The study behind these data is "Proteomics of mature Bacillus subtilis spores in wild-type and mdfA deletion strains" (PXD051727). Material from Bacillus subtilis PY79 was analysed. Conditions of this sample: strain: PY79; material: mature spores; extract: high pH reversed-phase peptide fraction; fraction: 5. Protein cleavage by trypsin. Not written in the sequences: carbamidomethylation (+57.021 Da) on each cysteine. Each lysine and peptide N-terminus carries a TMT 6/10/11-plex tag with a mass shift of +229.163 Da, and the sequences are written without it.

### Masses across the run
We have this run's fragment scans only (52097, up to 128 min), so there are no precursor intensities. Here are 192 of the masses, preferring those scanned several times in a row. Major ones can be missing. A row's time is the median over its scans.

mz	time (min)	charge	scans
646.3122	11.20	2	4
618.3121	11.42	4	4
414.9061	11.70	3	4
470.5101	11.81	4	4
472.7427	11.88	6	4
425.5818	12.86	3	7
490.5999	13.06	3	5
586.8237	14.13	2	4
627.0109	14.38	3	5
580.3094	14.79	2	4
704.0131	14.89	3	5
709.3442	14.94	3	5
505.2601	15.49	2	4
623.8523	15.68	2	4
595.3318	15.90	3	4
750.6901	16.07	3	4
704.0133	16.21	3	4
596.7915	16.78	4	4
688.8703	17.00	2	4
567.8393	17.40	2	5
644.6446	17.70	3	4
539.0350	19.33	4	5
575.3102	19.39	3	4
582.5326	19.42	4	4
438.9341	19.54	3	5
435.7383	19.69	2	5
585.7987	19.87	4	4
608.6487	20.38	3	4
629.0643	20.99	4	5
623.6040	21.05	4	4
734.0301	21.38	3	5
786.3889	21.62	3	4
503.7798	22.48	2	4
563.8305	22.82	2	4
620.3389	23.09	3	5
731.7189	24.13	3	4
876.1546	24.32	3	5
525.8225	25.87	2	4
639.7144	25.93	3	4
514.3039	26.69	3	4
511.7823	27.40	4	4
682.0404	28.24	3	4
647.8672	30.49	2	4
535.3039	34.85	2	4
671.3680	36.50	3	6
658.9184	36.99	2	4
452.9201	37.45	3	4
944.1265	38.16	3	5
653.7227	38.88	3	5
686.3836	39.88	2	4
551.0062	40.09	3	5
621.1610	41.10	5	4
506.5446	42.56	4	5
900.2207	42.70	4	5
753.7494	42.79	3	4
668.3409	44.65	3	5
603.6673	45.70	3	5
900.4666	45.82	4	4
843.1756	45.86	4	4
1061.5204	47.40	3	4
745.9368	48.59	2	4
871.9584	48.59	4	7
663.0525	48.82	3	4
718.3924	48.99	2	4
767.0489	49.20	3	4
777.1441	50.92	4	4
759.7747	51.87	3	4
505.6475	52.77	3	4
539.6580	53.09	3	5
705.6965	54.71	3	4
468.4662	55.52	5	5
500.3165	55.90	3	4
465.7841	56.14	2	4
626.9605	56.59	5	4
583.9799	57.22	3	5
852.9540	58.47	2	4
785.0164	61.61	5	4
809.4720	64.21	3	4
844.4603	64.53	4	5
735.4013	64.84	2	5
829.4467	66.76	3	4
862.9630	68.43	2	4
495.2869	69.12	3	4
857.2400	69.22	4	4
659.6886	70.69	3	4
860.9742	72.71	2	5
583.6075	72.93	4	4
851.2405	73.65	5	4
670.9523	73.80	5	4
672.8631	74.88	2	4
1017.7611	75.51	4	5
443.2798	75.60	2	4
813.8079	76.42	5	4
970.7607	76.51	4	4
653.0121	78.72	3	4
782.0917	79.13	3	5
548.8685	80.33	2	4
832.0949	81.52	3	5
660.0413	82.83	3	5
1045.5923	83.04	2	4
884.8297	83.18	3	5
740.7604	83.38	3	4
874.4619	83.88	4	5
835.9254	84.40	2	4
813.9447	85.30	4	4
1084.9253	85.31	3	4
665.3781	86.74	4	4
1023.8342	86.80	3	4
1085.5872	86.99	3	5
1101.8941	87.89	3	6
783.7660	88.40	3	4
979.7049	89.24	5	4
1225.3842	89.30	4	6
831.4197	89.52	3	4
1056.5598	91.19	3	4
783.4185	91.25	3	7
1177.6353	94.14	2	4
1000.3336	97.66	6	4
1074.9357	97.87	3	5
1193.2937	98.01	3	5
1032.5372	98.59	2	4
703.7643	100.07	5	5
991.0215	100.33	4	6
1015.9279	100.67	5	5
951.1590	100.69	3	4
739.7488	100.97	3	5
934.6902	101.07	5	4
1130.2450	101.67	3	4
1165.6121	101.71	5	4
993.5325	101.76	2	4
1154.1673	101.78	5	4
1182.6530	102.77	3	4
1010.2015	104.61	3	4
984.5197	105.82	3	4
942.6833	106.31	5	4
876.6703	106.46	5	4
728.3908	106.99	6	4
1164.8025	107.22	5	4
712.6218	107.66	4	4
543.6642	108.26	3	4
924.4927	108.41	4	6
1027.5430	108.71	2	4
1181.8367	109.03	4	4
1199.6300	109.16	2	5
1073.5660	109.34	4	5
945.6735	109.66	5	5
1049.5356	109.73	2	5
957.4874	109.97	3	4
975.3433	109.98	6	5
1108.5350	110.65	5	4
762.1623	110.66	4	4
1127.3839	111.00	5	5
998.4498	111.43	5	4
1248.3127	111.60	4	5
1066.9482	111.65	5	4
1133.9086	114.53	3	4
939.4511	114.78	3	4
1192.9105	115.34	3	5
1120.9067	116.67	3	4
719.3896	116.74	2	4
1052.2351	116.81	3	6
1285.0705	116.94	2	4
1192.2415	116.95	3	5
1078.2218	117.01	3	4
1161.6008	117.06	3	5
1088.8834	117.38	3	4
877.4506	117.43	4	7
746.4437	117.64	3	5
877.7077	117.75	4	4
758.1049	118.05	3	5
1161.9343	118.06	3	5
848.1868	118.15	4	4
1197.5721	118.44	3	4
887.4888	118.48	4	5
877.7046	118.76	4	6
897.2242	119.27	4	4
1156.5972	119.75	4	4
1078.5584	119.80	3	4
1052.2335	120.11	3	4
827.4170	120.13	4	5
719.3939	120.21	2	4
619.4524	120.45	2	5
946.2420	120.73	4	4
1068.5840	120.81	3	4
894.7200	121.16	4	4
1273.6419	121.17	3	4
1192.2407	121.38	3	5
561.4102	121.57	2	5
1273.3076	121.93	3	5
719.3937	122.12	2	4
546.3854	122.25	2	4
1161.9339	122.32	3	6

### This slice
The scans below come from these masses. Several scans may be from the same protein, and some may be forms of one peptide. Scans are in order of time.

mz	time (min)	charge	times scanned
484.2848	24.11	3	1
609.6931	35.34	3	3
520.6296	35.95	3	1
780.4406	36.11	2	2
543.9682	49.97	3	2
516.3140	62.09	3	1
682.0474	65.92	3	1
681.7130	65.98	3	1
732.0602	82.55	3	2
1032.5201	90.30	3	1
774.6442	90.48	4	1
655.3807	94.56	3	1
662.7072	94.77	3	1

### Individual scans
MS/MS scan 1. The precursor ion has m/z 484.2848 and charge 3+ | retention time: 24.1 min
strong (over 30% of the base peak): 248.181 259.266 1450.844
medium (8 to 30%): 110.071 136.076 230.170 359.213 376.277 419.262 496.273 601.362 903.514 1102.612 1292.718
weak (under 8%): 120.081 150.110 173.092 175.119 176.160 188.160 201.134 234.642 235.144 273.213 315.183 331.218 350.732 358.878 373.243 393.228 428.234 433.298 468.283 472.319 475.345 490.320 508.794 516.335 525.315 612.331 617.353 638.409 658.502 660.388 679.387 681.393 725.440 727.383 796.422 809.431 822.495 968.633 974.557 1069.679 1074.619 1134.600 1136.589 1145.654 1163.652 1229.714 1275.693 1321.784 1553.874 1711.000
Possible identities:
  RNEPSYVK (90%)
Protein: Uncharacterized metal-dependent hydrolase YabD (yabD, P37545)
Peaks accounted for:
- prec, 1450.844
- cleaved tag, 230.170
- y1, 376.277
- a3, 601.362
- imm Y, 136.076
- y2, 475.345
- b3++, 315.183
- b3-NH3, 612.331
- y5, 822.495
- y3, 638.409
- a2, 472.319
- y4, 725.440
- b5-NH3, 796.422

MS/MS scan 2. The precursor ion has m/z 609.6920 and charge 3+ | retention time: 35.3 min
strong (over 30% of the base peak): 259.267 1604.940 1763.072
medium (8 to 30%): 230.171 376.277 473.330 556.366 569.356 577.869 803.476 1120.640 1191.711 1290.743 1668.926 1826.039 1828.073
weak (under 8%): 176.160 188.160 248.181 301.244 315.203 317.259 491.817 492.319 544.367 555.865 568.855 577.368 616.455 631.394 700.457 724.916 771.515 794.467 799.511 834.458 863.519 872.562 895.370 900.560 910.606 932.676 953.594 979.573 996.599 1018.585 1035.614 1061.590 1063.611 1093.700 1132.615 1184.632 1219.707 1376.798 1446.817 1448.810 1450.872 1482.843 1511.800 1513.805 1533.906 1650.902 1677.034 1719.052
Possible identities:
  M[Oxidation]KETYGVAPK (90%)
Protein: Uncharacterized UDP-glucosyltransferase YdhE (ydhE, O05496)
Peaks accounted for:
- y2, 473.330
- b6-CH4SO, 1120.640
- cleaved tag, 230.171
- b8-CH4SO, 1290.743
- y1, 376.277
- y3, 544.367
- b3-CH4SO, 799.511
- b4-CH4SO, 900.560
- y5, 700.457
- b7-CH4SO, 1219.707
- b6, 1184.632
- y9, 1450.872

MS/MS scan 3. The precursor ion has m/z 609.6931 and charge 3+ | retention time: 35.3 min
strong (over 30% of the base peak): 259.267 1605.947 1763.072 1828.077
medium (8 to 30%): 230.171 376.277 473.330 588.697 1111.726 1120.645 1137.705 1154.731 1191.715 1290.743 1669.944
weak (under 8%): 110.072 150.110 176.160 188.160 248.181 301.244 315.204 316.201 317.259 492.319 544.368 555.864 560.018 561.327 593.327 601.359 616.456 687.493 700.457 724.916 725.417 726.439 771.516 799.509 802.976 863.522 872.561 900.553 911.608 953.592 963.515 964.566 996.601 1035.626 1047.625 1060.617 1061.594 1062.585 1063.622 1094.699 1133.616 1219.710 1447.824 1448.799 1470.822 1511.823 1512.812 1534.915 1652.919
Same precursor as scan 2 and at about the same time. The peaks in common include that scan's y1, y2, y3 and y5.
Possible identities:
  M[Oxidation]KETYGVAPK (90%)
Protein: Uncharacterized UDP-glucosyltransferase YdhE (ydhE, O05496)
Peaks accounted for:
- y2, 473.330
- cleaved tag, 230.171
- b6-CH4SO, 1120.645
- b8-CH4SO, 1290.743
- y1, 376.277
- b7-CH4SO, 1219.710
- y3, 544.368
- b4-CH4SO, 900.553
- b3-CH4SO, 799.509
- b5-CH4SO, 1063.622
- y5, 700.457
- b4, 964.566

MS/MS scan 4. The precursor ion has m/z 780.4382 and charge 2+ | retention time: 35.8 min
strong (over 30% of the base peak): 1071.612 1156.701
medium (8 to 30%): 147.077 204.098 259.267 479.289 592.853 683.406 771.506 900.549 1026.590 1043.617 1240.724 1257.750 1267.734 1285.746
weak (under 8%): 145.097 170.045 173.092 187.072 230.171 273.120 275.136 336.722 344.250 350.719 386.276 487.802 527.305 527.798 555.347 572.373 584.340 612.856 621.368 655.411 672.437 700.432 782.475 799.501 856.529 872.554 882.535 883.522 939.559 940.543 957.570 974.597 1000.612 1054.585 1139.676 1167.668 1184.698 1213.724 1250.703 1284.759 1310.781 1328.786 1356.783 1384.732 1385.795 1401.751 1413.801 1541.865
Possible identities:
  RVSQVTGNLTAGQ (99%)
Protein: Uncharacterized protein YhcB (yhcB, P54586)
Peaks accounted for:
- b8, 1071.612
- a9, 1156.701
- b10-H2O, 1267.734
- a8, 1043.617
- a5, 771.506
- y2, 204.098
- b10, 1285.746
- b9++, 592.853
- a10, 1257.750
- y1, 147.077
- b4-NH3, 683.406
- b6, 900.549
- b7++, 479.289
- b8-NH3, 1054.585
- y2-NH3, 187.072
- b7, 957.570
- a11, 1328.786
- b5-NH3, 782.475
- b5, 799.501
- b4, 700.432
- a6, 872.554
- b12, 1413.801
- cleaved tag, 230.171
- b11, 1356.783
- b8-NH3++, 527.798
- b9, 1184.698
- b6-NH3, 883.522
- b6-H2O, 882.535
- b7-NH3, 940.543
- b9-NH3, 1167.668
- b3-NH3, 555.347
- b7-H2O, 939.559
- b3, 572.373
- a4, 672.437
- y3, 275.136
- TGN internal, 273.120
- b1, 386.276
- b8-H2O++, 527.305
- TA internal, 173.092
- b9-NH3++, 584.340
- TA-CO internal, 145.097

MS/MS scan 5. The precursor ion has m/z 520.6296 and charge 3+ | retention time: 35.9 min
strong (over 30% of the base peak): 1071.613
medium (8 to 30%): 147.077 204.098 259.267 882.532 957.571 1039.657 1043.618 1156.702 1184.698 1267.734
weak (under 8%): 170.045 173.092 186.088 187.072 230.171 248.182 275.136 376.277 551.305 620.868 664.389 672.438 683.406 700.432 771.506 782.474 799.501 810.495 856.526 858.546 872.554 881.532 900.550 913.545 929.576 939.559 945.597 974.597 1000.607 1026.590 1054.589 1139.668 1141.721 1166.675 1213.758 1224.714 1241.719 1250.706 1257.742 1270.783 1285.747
Same neutral mass as scan 4, at another charge and at about the same time. Recurring here: that scan's b6, b7, b8, b9, b10, y1, y2 and y3.
Possible identities:
  RVSQVTGNLTAGQ (99%)
Protein: Uncharacterized protein YhcB (yhcB, P54586)
Peaks accounted for:
- b8, 1071.613
- b10-H2O, 1267.734
- a8, 1043.618
- b7, 957.571
- a9, 1156.702
- b9, 1184.698
- b6-H2O, 882.532
- y1, 147.077
- y2, 204.098
- y2-NH3, 187.072
- b6, 900.550
- a5, 771.506
- b8-NH3, 1054.589
- b5, 799.501
- b4, 700.432
- cleaved tag, 230.171
- b10, 1285.747
- b4-NH3, 683.406
- a6, 872.554
- a7, 929.576
- b5-NH3, 782.474
- b7-H2O, 939.559
- a4, 672.438
- y3, 275.136
- TA internal, 173.092
- y2-H2O, 186.088

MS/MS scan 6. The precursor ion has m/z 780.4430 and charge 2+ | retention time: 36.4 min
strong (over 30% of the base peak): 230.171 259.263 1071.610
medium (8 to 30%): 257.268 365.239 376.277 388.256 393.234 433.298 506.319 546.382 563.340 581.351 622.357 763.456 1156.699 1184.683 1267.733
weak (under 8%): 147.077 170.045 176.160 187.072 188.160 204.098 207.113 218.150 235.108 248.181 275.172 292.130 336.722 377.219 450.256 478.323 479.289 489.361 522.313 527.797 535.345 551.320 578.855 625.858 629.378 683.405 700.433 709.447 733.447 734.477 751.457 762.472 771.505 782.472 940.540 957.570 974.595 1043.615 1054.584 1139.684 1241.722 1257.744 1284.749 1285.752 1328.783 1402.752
The same neutral mass as scan 5, at another charge and at about the same time. Shared peaks include that scan's b4, b7, b8, b10, y1 and y2.
Possible identities:
  RVSQVTGNLTAGQ (90%)
Protein: Uncharacterized protein YhcB (yhcB, P54586)
Peaks accounted for:
- b8, 1071.610
- cleaved tag, 230.171
- b10-H2O, 1267.733
- y2, 204.098
- b8-NH3, 1054.584
- y1, 147.077
- b4-NH3, 683.405
- b10, 1285.752
- a10, 1257.744
- b7, 957.570
- y2-NH3, 187.072
- b7++, 479.289
- a8, 1043.615
- b5-NH3, 782.472
- b8-NH3++, 527.797
- b4, 700.433
- b7-NH3, 940.540

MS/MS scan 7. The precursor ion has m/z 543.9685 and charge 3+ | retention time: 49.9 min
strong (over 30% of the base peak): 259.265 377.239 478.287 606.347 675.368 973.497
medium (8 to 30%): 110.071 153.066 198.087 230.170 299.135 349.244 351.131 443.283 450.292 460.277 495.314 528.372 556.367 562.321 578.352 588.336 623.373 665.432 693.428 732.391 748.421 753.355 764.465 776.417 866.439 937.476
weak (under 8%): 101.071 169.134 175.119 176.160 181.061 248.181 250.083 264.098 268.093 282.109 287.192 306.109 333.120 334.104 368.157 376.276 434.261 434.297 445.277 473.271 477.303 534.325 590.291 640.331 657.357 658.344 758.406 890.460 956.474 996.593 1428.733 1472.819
Possible identities:
  VNLHAIYAETNR (90%)
Protein: L-rhamnose isomerase (rhaA, O05264)
Peaks accounted for:
- cleaved tag, 230.170
- b3, 556.367
- imm H, 110.071
- b4, 693.428
- a4, 665.432
- y6, 753.355
- b2, 443.283
- a3, 528.372
- y7, 866.439
- y8, 937.476
- b5, 764.465
- y5, 590.291
- y1, 175.119

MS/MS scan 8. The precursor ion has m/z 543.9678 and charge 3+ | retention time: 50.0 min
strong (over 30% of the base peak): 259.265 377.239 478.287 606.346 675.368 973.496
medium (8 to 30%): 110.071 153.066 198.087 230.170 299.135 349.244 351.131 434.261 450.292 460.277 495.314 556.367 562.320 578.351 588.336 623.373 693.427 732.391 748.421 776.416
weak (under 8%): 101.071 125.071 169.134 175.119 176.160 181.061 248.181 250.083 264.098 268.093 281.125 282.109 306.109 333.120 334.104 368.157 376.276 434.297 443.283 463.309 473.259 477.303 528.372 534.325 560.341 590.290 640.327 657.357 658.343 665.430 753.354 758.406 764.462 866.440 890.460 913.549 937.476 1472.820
The same precursor as scan 7 and at about the same time. Recurring here: scan 7's b3, b4, b5, y1, y5, y6, y7 and y8.
Possible identities:
  VNLHAIYAETNR (90%)
Protein: L-rhamnose isomerase (rhaA, O05264)
Peaks accounted for:
- cleaved tag, 230.170
- b3, 556.367
- imm H, 110.071
- b4, 693.427
- y6, 753.354
- b2, 443.283
- a4, 665.430
- a3, 528.372
- b5, 764.462
- y8, 937.476
- y7, 866.440
- y1, 175.119
- y5, 590.290

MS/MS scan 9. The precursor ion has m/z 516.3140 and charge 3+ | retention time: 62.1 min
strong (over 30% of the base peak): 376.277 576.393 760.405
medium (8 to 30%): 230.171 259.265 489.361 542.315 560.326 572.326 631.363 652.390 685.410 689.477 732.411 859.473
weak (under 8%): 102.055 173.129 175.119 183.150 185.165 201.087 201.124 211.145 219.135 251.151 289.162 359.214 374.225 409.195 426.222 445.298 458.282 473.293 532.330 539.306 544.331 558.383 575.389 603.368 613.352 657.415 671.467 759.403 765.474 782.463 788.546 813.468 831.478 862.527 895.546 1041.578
Possible identities:
  EVNLPIIIHNR (99%)
Protein: Uncharacterized metal-dependent hydrolase YabD (yabD, P37545)
Peaks accounted for:
- b3, 572.326
- b4, 685.410
- y5, 652.390
- cleaved tag, 230.171
- y7, 862.527
- y4, 539.306
- b2, 458.282
- y3, 426.222
- a4, 657.415
- y6, 765.474
- imm E, 102.055
- b1, 359.214
- a3, 544.331
- y3-NH3, 409.195
- b6, 895.546
- y1, 175.119
- b5, 782.463
- y2, 289.162

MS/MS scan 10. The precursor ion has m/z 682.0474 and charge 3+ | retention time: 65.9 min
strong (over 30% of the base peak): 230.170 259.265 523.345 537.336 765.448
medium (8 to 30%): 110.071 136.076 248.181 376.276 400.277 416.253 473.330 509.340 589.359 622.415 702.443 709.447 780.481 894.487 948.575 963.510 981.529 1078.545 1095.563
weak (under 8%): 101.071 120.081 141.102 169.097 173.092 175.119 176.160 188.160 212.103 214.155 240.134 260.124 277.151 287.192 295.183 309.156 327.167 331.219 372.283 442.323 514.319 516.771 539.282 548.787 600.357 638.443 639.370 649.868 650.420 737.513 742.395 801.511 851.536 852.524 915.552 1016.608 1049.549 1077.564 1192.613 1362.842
Possible identities:
  GLHIDESNPAASVFK via the M+1 peak (99%)
Protein: Uncharacterized membrane protein YcsG (ycsG, P42964)
Peaks accounted for:
- b3, 537.336
- b5, 765.448
- y2, 523.345
- cleaved tag, 230.170
- y1, 376.276
- b6, 894.487
- b8, 1095.563
- y4, 709.447
- b8-NH3, 1078.545
- imm H, 110.071
- y5, 780.481
- b7-H2O, 963.510
- b2, 400.277
- b7, 981.529
- y3, 622.415
- a3, 509.340
- y7, 948.575
- b4, 650.420
- imm F, 120.081
- b8-H2O++, 539.282
- PA internal, 169.097
- b9, 1192.613
- a2, 372.283
- PA-CO internal, 141.102
- PAA internal, 240.134
- b8-H2O, 1077.564
- PAAS internal, 327.167
- b1, 287.192
- NP internal, 212.103

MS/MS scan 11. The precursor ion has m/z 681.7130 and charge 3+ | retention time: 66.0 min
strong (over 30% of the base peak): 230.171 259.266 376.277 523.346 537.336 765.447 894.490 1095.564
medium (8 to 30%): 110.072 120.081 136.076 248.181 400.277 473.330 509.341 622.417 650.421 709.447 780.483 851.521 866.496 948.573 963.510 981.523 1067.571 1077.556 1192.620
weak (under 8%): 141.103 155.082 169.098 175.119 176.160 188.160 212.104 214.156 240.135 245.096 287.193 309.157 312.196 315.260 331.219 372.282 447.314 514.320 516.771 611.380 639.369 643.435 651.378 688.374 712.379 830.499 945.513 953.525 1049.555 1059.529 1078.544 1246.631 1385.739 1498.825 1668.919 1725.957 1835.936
Possible identities:
  GLHIDESNPAASVFK (99%)
Protein: Uncharacterized membrane protein YcsG (ycsG, P42964)
Peaks accounted for:
- b5, 765.447
- b3, 537.336
- y2, 523.346
- b8, 1095.564
- cleaved tag, 230.171
- y1, 376.277
- b6, 894.490
- b8-H2O, 1077.556
- y4, 709.447
- y5, 780.483
- b7-H2O, 963.510
- b2, 400.277
- b7, 981.523
- imm H, 110.072
- a3, 509.341
- b4, 650.421
- y3, 622.417
- y7, 948.573
- b9, 1192.620
- imm F, 120.081
- a6, 866.496
- y6, 851.521
- a8, 1067.571
- PA internal, 169.098
- PA-CO internal, 141.103
- b10-NH3, 1246.631
- a2, 372.282
- a7, 953.525
- PAA internal, 240.135
- b1, 287.193
- NP internal, 212.104
- b8-NH3, 1078.544

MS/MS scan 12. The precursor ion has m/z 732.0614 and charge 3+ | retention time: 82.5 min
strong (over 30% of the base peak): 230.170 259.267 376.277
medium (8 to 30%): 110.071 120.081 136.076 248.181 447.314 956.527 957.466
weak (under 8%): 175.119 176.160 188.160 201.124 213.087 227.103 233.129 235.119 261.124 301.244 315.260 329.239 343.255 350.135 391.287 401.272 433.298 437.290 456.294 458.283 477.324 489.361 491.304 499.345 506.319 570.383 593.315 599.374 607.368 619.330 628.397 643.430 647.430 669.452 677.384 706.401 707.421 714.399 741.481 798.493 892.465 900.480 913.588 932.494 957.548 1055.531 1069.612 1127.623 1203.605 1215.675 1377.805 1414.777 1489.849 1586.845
Possible identities:
  VVAIGEMGLDYHWDK via the M+3 peak (85%)
Protein: Uncharacterized metal-dependent hydrolase YabD (yabD, P37545)
Peaks accounted for:
- cleaved tag, 230.170
- y1, 376.277
- imm Y, 136.076
- imm H, 110.071
- b5, 669.452
- y3, 677.384
- b1, 329.239
- b3, 499.345
- b6, 798.493
- y2, 491.304
- a1, 301.244

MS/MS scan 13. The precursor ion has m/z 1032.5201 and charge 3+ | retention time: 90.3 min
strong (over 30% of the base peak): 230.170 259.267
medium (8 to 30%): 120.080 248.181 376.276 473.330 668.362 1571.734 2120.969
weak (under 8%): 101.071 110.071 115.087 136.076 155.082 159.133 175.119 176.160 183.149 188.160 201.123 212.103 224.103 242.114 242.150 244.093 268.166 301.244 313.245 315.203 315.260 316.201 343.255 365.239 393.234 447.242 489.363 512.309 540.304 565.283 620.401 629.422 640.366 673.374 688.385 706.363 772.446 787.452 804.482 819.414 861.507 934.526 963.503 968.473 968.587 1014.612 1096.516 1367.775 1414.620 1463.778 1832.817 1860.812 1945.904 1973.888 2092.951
Possible identities:
  YFQPESDRFGDECLFIGPSFPK via the M+1 peak (99%)
Protein: Uncharacterized UDP-glucosyltransferase YdhE (ydhE, O05496)
Peaks accounted for:
- cleaved tag, 230.170
- y2, 473.330
- y1, 376.276
- b3, 668.362
- imm F, 120.080
- b15, 2120.969
- b11, 1571.734
- b13, 1860.812
- b14, 1973.888
- b1, 393.234
- a14, 1945.904
- b2, 540.304
- y6, 861.507
- a1, 365.239
- imm Y, 136.076
- y3, 620.401
- a13, 1832.817
- y5-NH3, 787.452
- y5, 804.482
- a3, 640.366
- a2, 512.309
- GPS-H2O internal, 224.103
- b7, 1096.516
- GPS internal, 242.114
- imm Q, 101.071
- IGP internal, 268.166

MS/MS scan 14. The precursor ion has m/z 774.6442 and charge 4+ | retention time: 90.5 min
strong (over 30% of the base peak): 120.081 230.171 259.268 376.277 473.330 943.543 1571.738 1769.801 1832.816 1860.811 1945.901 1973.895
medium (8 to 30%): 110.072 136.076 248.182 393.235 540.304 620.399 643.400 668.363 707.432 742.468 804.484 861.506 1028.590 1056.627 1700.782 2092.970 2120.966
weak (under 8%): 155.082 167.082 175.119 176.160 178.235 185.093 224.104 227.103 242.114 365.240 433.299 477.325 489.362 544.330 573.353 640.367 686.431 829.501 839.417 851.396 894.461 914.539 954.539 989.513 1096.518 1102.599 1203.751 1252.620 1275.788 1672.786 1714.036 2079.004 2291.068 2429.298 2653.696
Possible identities:
  YFQPESDRFGDECLFIGPSFPK via the M+1 peak (99%)
Protein: Uncharacterized UDP-glucosyltransferase YdhE (ydhE, O05496)
Peaks accounted for:
- y2, 473.330
- b13, 1860.811
- a14, 1945.901
- cleaved tag, 230.171
- b11, 1571.738
- b14, 1973.895
- y1, 376.277
- imm F, 120.081
- a13, 1832.816
- b15, 2120.966
- a15, 2092.970
- b12, 1700.782
- y6, 861.506
- b3, 668.363
- y5, 804.484
- imm Y, 136.076
- y3, 620.399
- b2, 540.304
- b1, 393.235
- y4, 707.432
- a12, 1672.786
- b7, 1096.518
- b17, 2291.068
- GPS-H2O internal, 224.104
- PS-H2O internal, 167.082
- PS internal, 185.093
- PE internal, 227.103
- a3, 640.367
- GPS internal, 242.114
- b5, 894.461
- b8, 1252.620
- GP internal, 155.082
- a1, 365.240

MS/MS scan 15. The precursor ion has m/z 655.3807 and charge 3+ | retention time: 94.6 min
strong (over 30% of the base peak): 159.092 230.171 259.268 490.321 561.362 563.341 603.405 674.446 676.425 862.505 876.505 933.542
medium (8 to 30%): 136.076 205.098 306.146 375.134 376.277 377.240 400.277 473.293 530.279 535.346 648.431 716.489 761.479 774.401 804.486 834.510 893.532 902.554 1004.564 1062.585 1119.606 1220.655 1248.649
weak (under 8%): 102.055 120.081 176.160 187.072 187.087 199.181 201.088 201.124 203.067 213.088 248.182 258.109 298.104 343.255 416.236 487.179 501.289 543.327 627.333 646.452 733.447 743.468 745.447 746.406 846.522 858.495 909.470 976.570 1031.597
Possible identities:
  LGYLWAEGELINK (99%)
Protein: Uncharacterized protein YhcB (yhcB, P54586)
Peaks accounted for:
- y2, 490.321
- b4, 676.425
- b5, 862.505
- y3, 603.405
- b3, 563.341
- b6, 933.542
- cleaved tag, 230.171
- imm W, 159.092
- b9, 1248.649
- y1, 376.277
- b8, 1119.606
- b7, 1062.585
- y4, 716.489
- a5, 834.510
- a4, 648.431
- a3, 535.346
- a9, 1220.655
- y2-NH3, 473.293
- y6, 902.554
- imm Y, 136.076
- b2, 400.277
- AE internal, 201.088
- EG internal, 187.072
- b1, 343.255
- imm E, 102.055
- AEG internal, 258.109
- y7, 1031.597

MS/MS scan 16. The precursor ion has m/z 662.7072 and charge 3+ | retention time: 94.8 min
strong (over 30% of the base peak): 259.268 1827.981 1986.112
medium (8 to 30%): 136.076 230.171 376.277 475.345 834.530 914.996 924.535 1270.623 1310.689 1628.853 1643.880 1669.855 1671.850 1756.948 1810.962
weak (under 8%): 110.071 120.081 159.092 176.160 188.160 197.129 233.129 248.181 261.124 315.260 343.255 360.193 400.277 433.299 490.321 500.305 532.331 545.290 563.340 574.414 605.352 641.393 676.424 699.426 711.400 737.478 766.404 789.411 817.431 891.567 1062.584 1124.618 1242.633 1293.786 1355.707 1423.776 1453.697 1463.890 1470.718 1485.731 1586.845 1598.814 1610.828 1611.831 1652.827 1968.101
Against scan 15, the neutral mass is about 21.98 Da heavier. The peaks in common include that scan's b1, b2, b3, b4, b7, y1 and y2. Shifted by that mass: scan 15's b9 to 1270.623, y6 to 924.535.
Possible identities:
  LGYLWAEGELINK with a sodium ion in place of a proton (+21.982 Da); the site is not settled (90%)
Protein: Uncharacterized protein YhcB (yhcB, P54586)
Peaks accounted for:
- prec, 1986.112
- cleaved tag, 230.171
- imm Y, 136.076
- y1, 376.277
- y12, 1643.880
- y6, 924.535
- b9, 1270.623
- y9, 1310.689
- a9, 1242.633
- b12 isotope, 1611.831
- a1, 315.260
- b3, 563.340
- b1, 343.255
- y10, 1423.776
- y8, 1124.618
- b4, 676.424
- b12, 1610.828
- y2, 490.321
- imm W, 159.092
- y11, 1586.845
- b2, 400.277
- b7, 1062.584

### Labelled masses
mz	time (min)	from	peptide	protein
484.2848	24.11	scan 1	RNEPSYVK	yabD
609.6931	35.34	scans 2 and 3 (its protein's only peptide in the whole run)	M[Oxidation]KETYGVAPK	ydhE (rests on one peptide)
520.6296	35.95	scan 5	RVSQVTGNLTAGQ	yhcB
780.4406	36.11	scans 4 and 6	RVSQVTGNLTAGQ	yhcB
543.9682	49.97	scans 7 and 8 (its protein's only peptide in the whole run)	VNLHAIYAETNR	rhaA (rests on one peptide)
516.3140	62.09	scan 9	EVNLPIIIHNR	yabD
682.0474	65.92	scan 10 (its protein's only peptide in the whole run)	GLHIDESNPAASVFK via the M+1 peak	ycsG (rests on one peptide)
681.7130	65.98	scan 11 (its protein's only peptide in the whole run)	GLHIDESNPAASVFK	ycsG (rests on one peptide)
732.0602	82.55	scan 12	VVAIGEMGLDYHWDK via the M+3 peak	yabD
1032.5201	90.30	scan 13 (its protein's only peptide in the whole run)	YFQPESDRFGDECLFIGPSFPK via the M+1 peak	ydhE (rests on one peptide)
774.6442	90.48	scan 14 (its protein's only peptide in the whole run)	YFQPESDRFGDECLFIGPSFPK via the M+1 peak	ydhE (rests on one peptide)
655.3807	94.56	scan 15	LGYLWAEGELINK	yhcB
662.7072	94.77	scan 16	LGYLWAEGELINK with a sodium ion in place of a proton (+21.982 Da); the site is not settled	yhcB

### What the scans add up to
- Scans 1, 9 and 12: 3 peptides of Uncharacterized metal-dependent hydrolase YabD (yabD, P37545). These scans cover residues 87-101, 120-130 and 216-223 of its 255 residues.
- Scans 2, 3, 13 and 14: 2 peptides of Uncharacterized UDP-glucosyltransferase YdhE (ydhE, O05496). These scans cover residues 160-169 and 189-210 of its 395 residues.
- Scans 4, 5, 6, 15 and 16: 2 peptides of Uncharacterized protein YhcB (yhcB, P54586). These scans cover residues 74-86 and 164-176 of its 176 residues.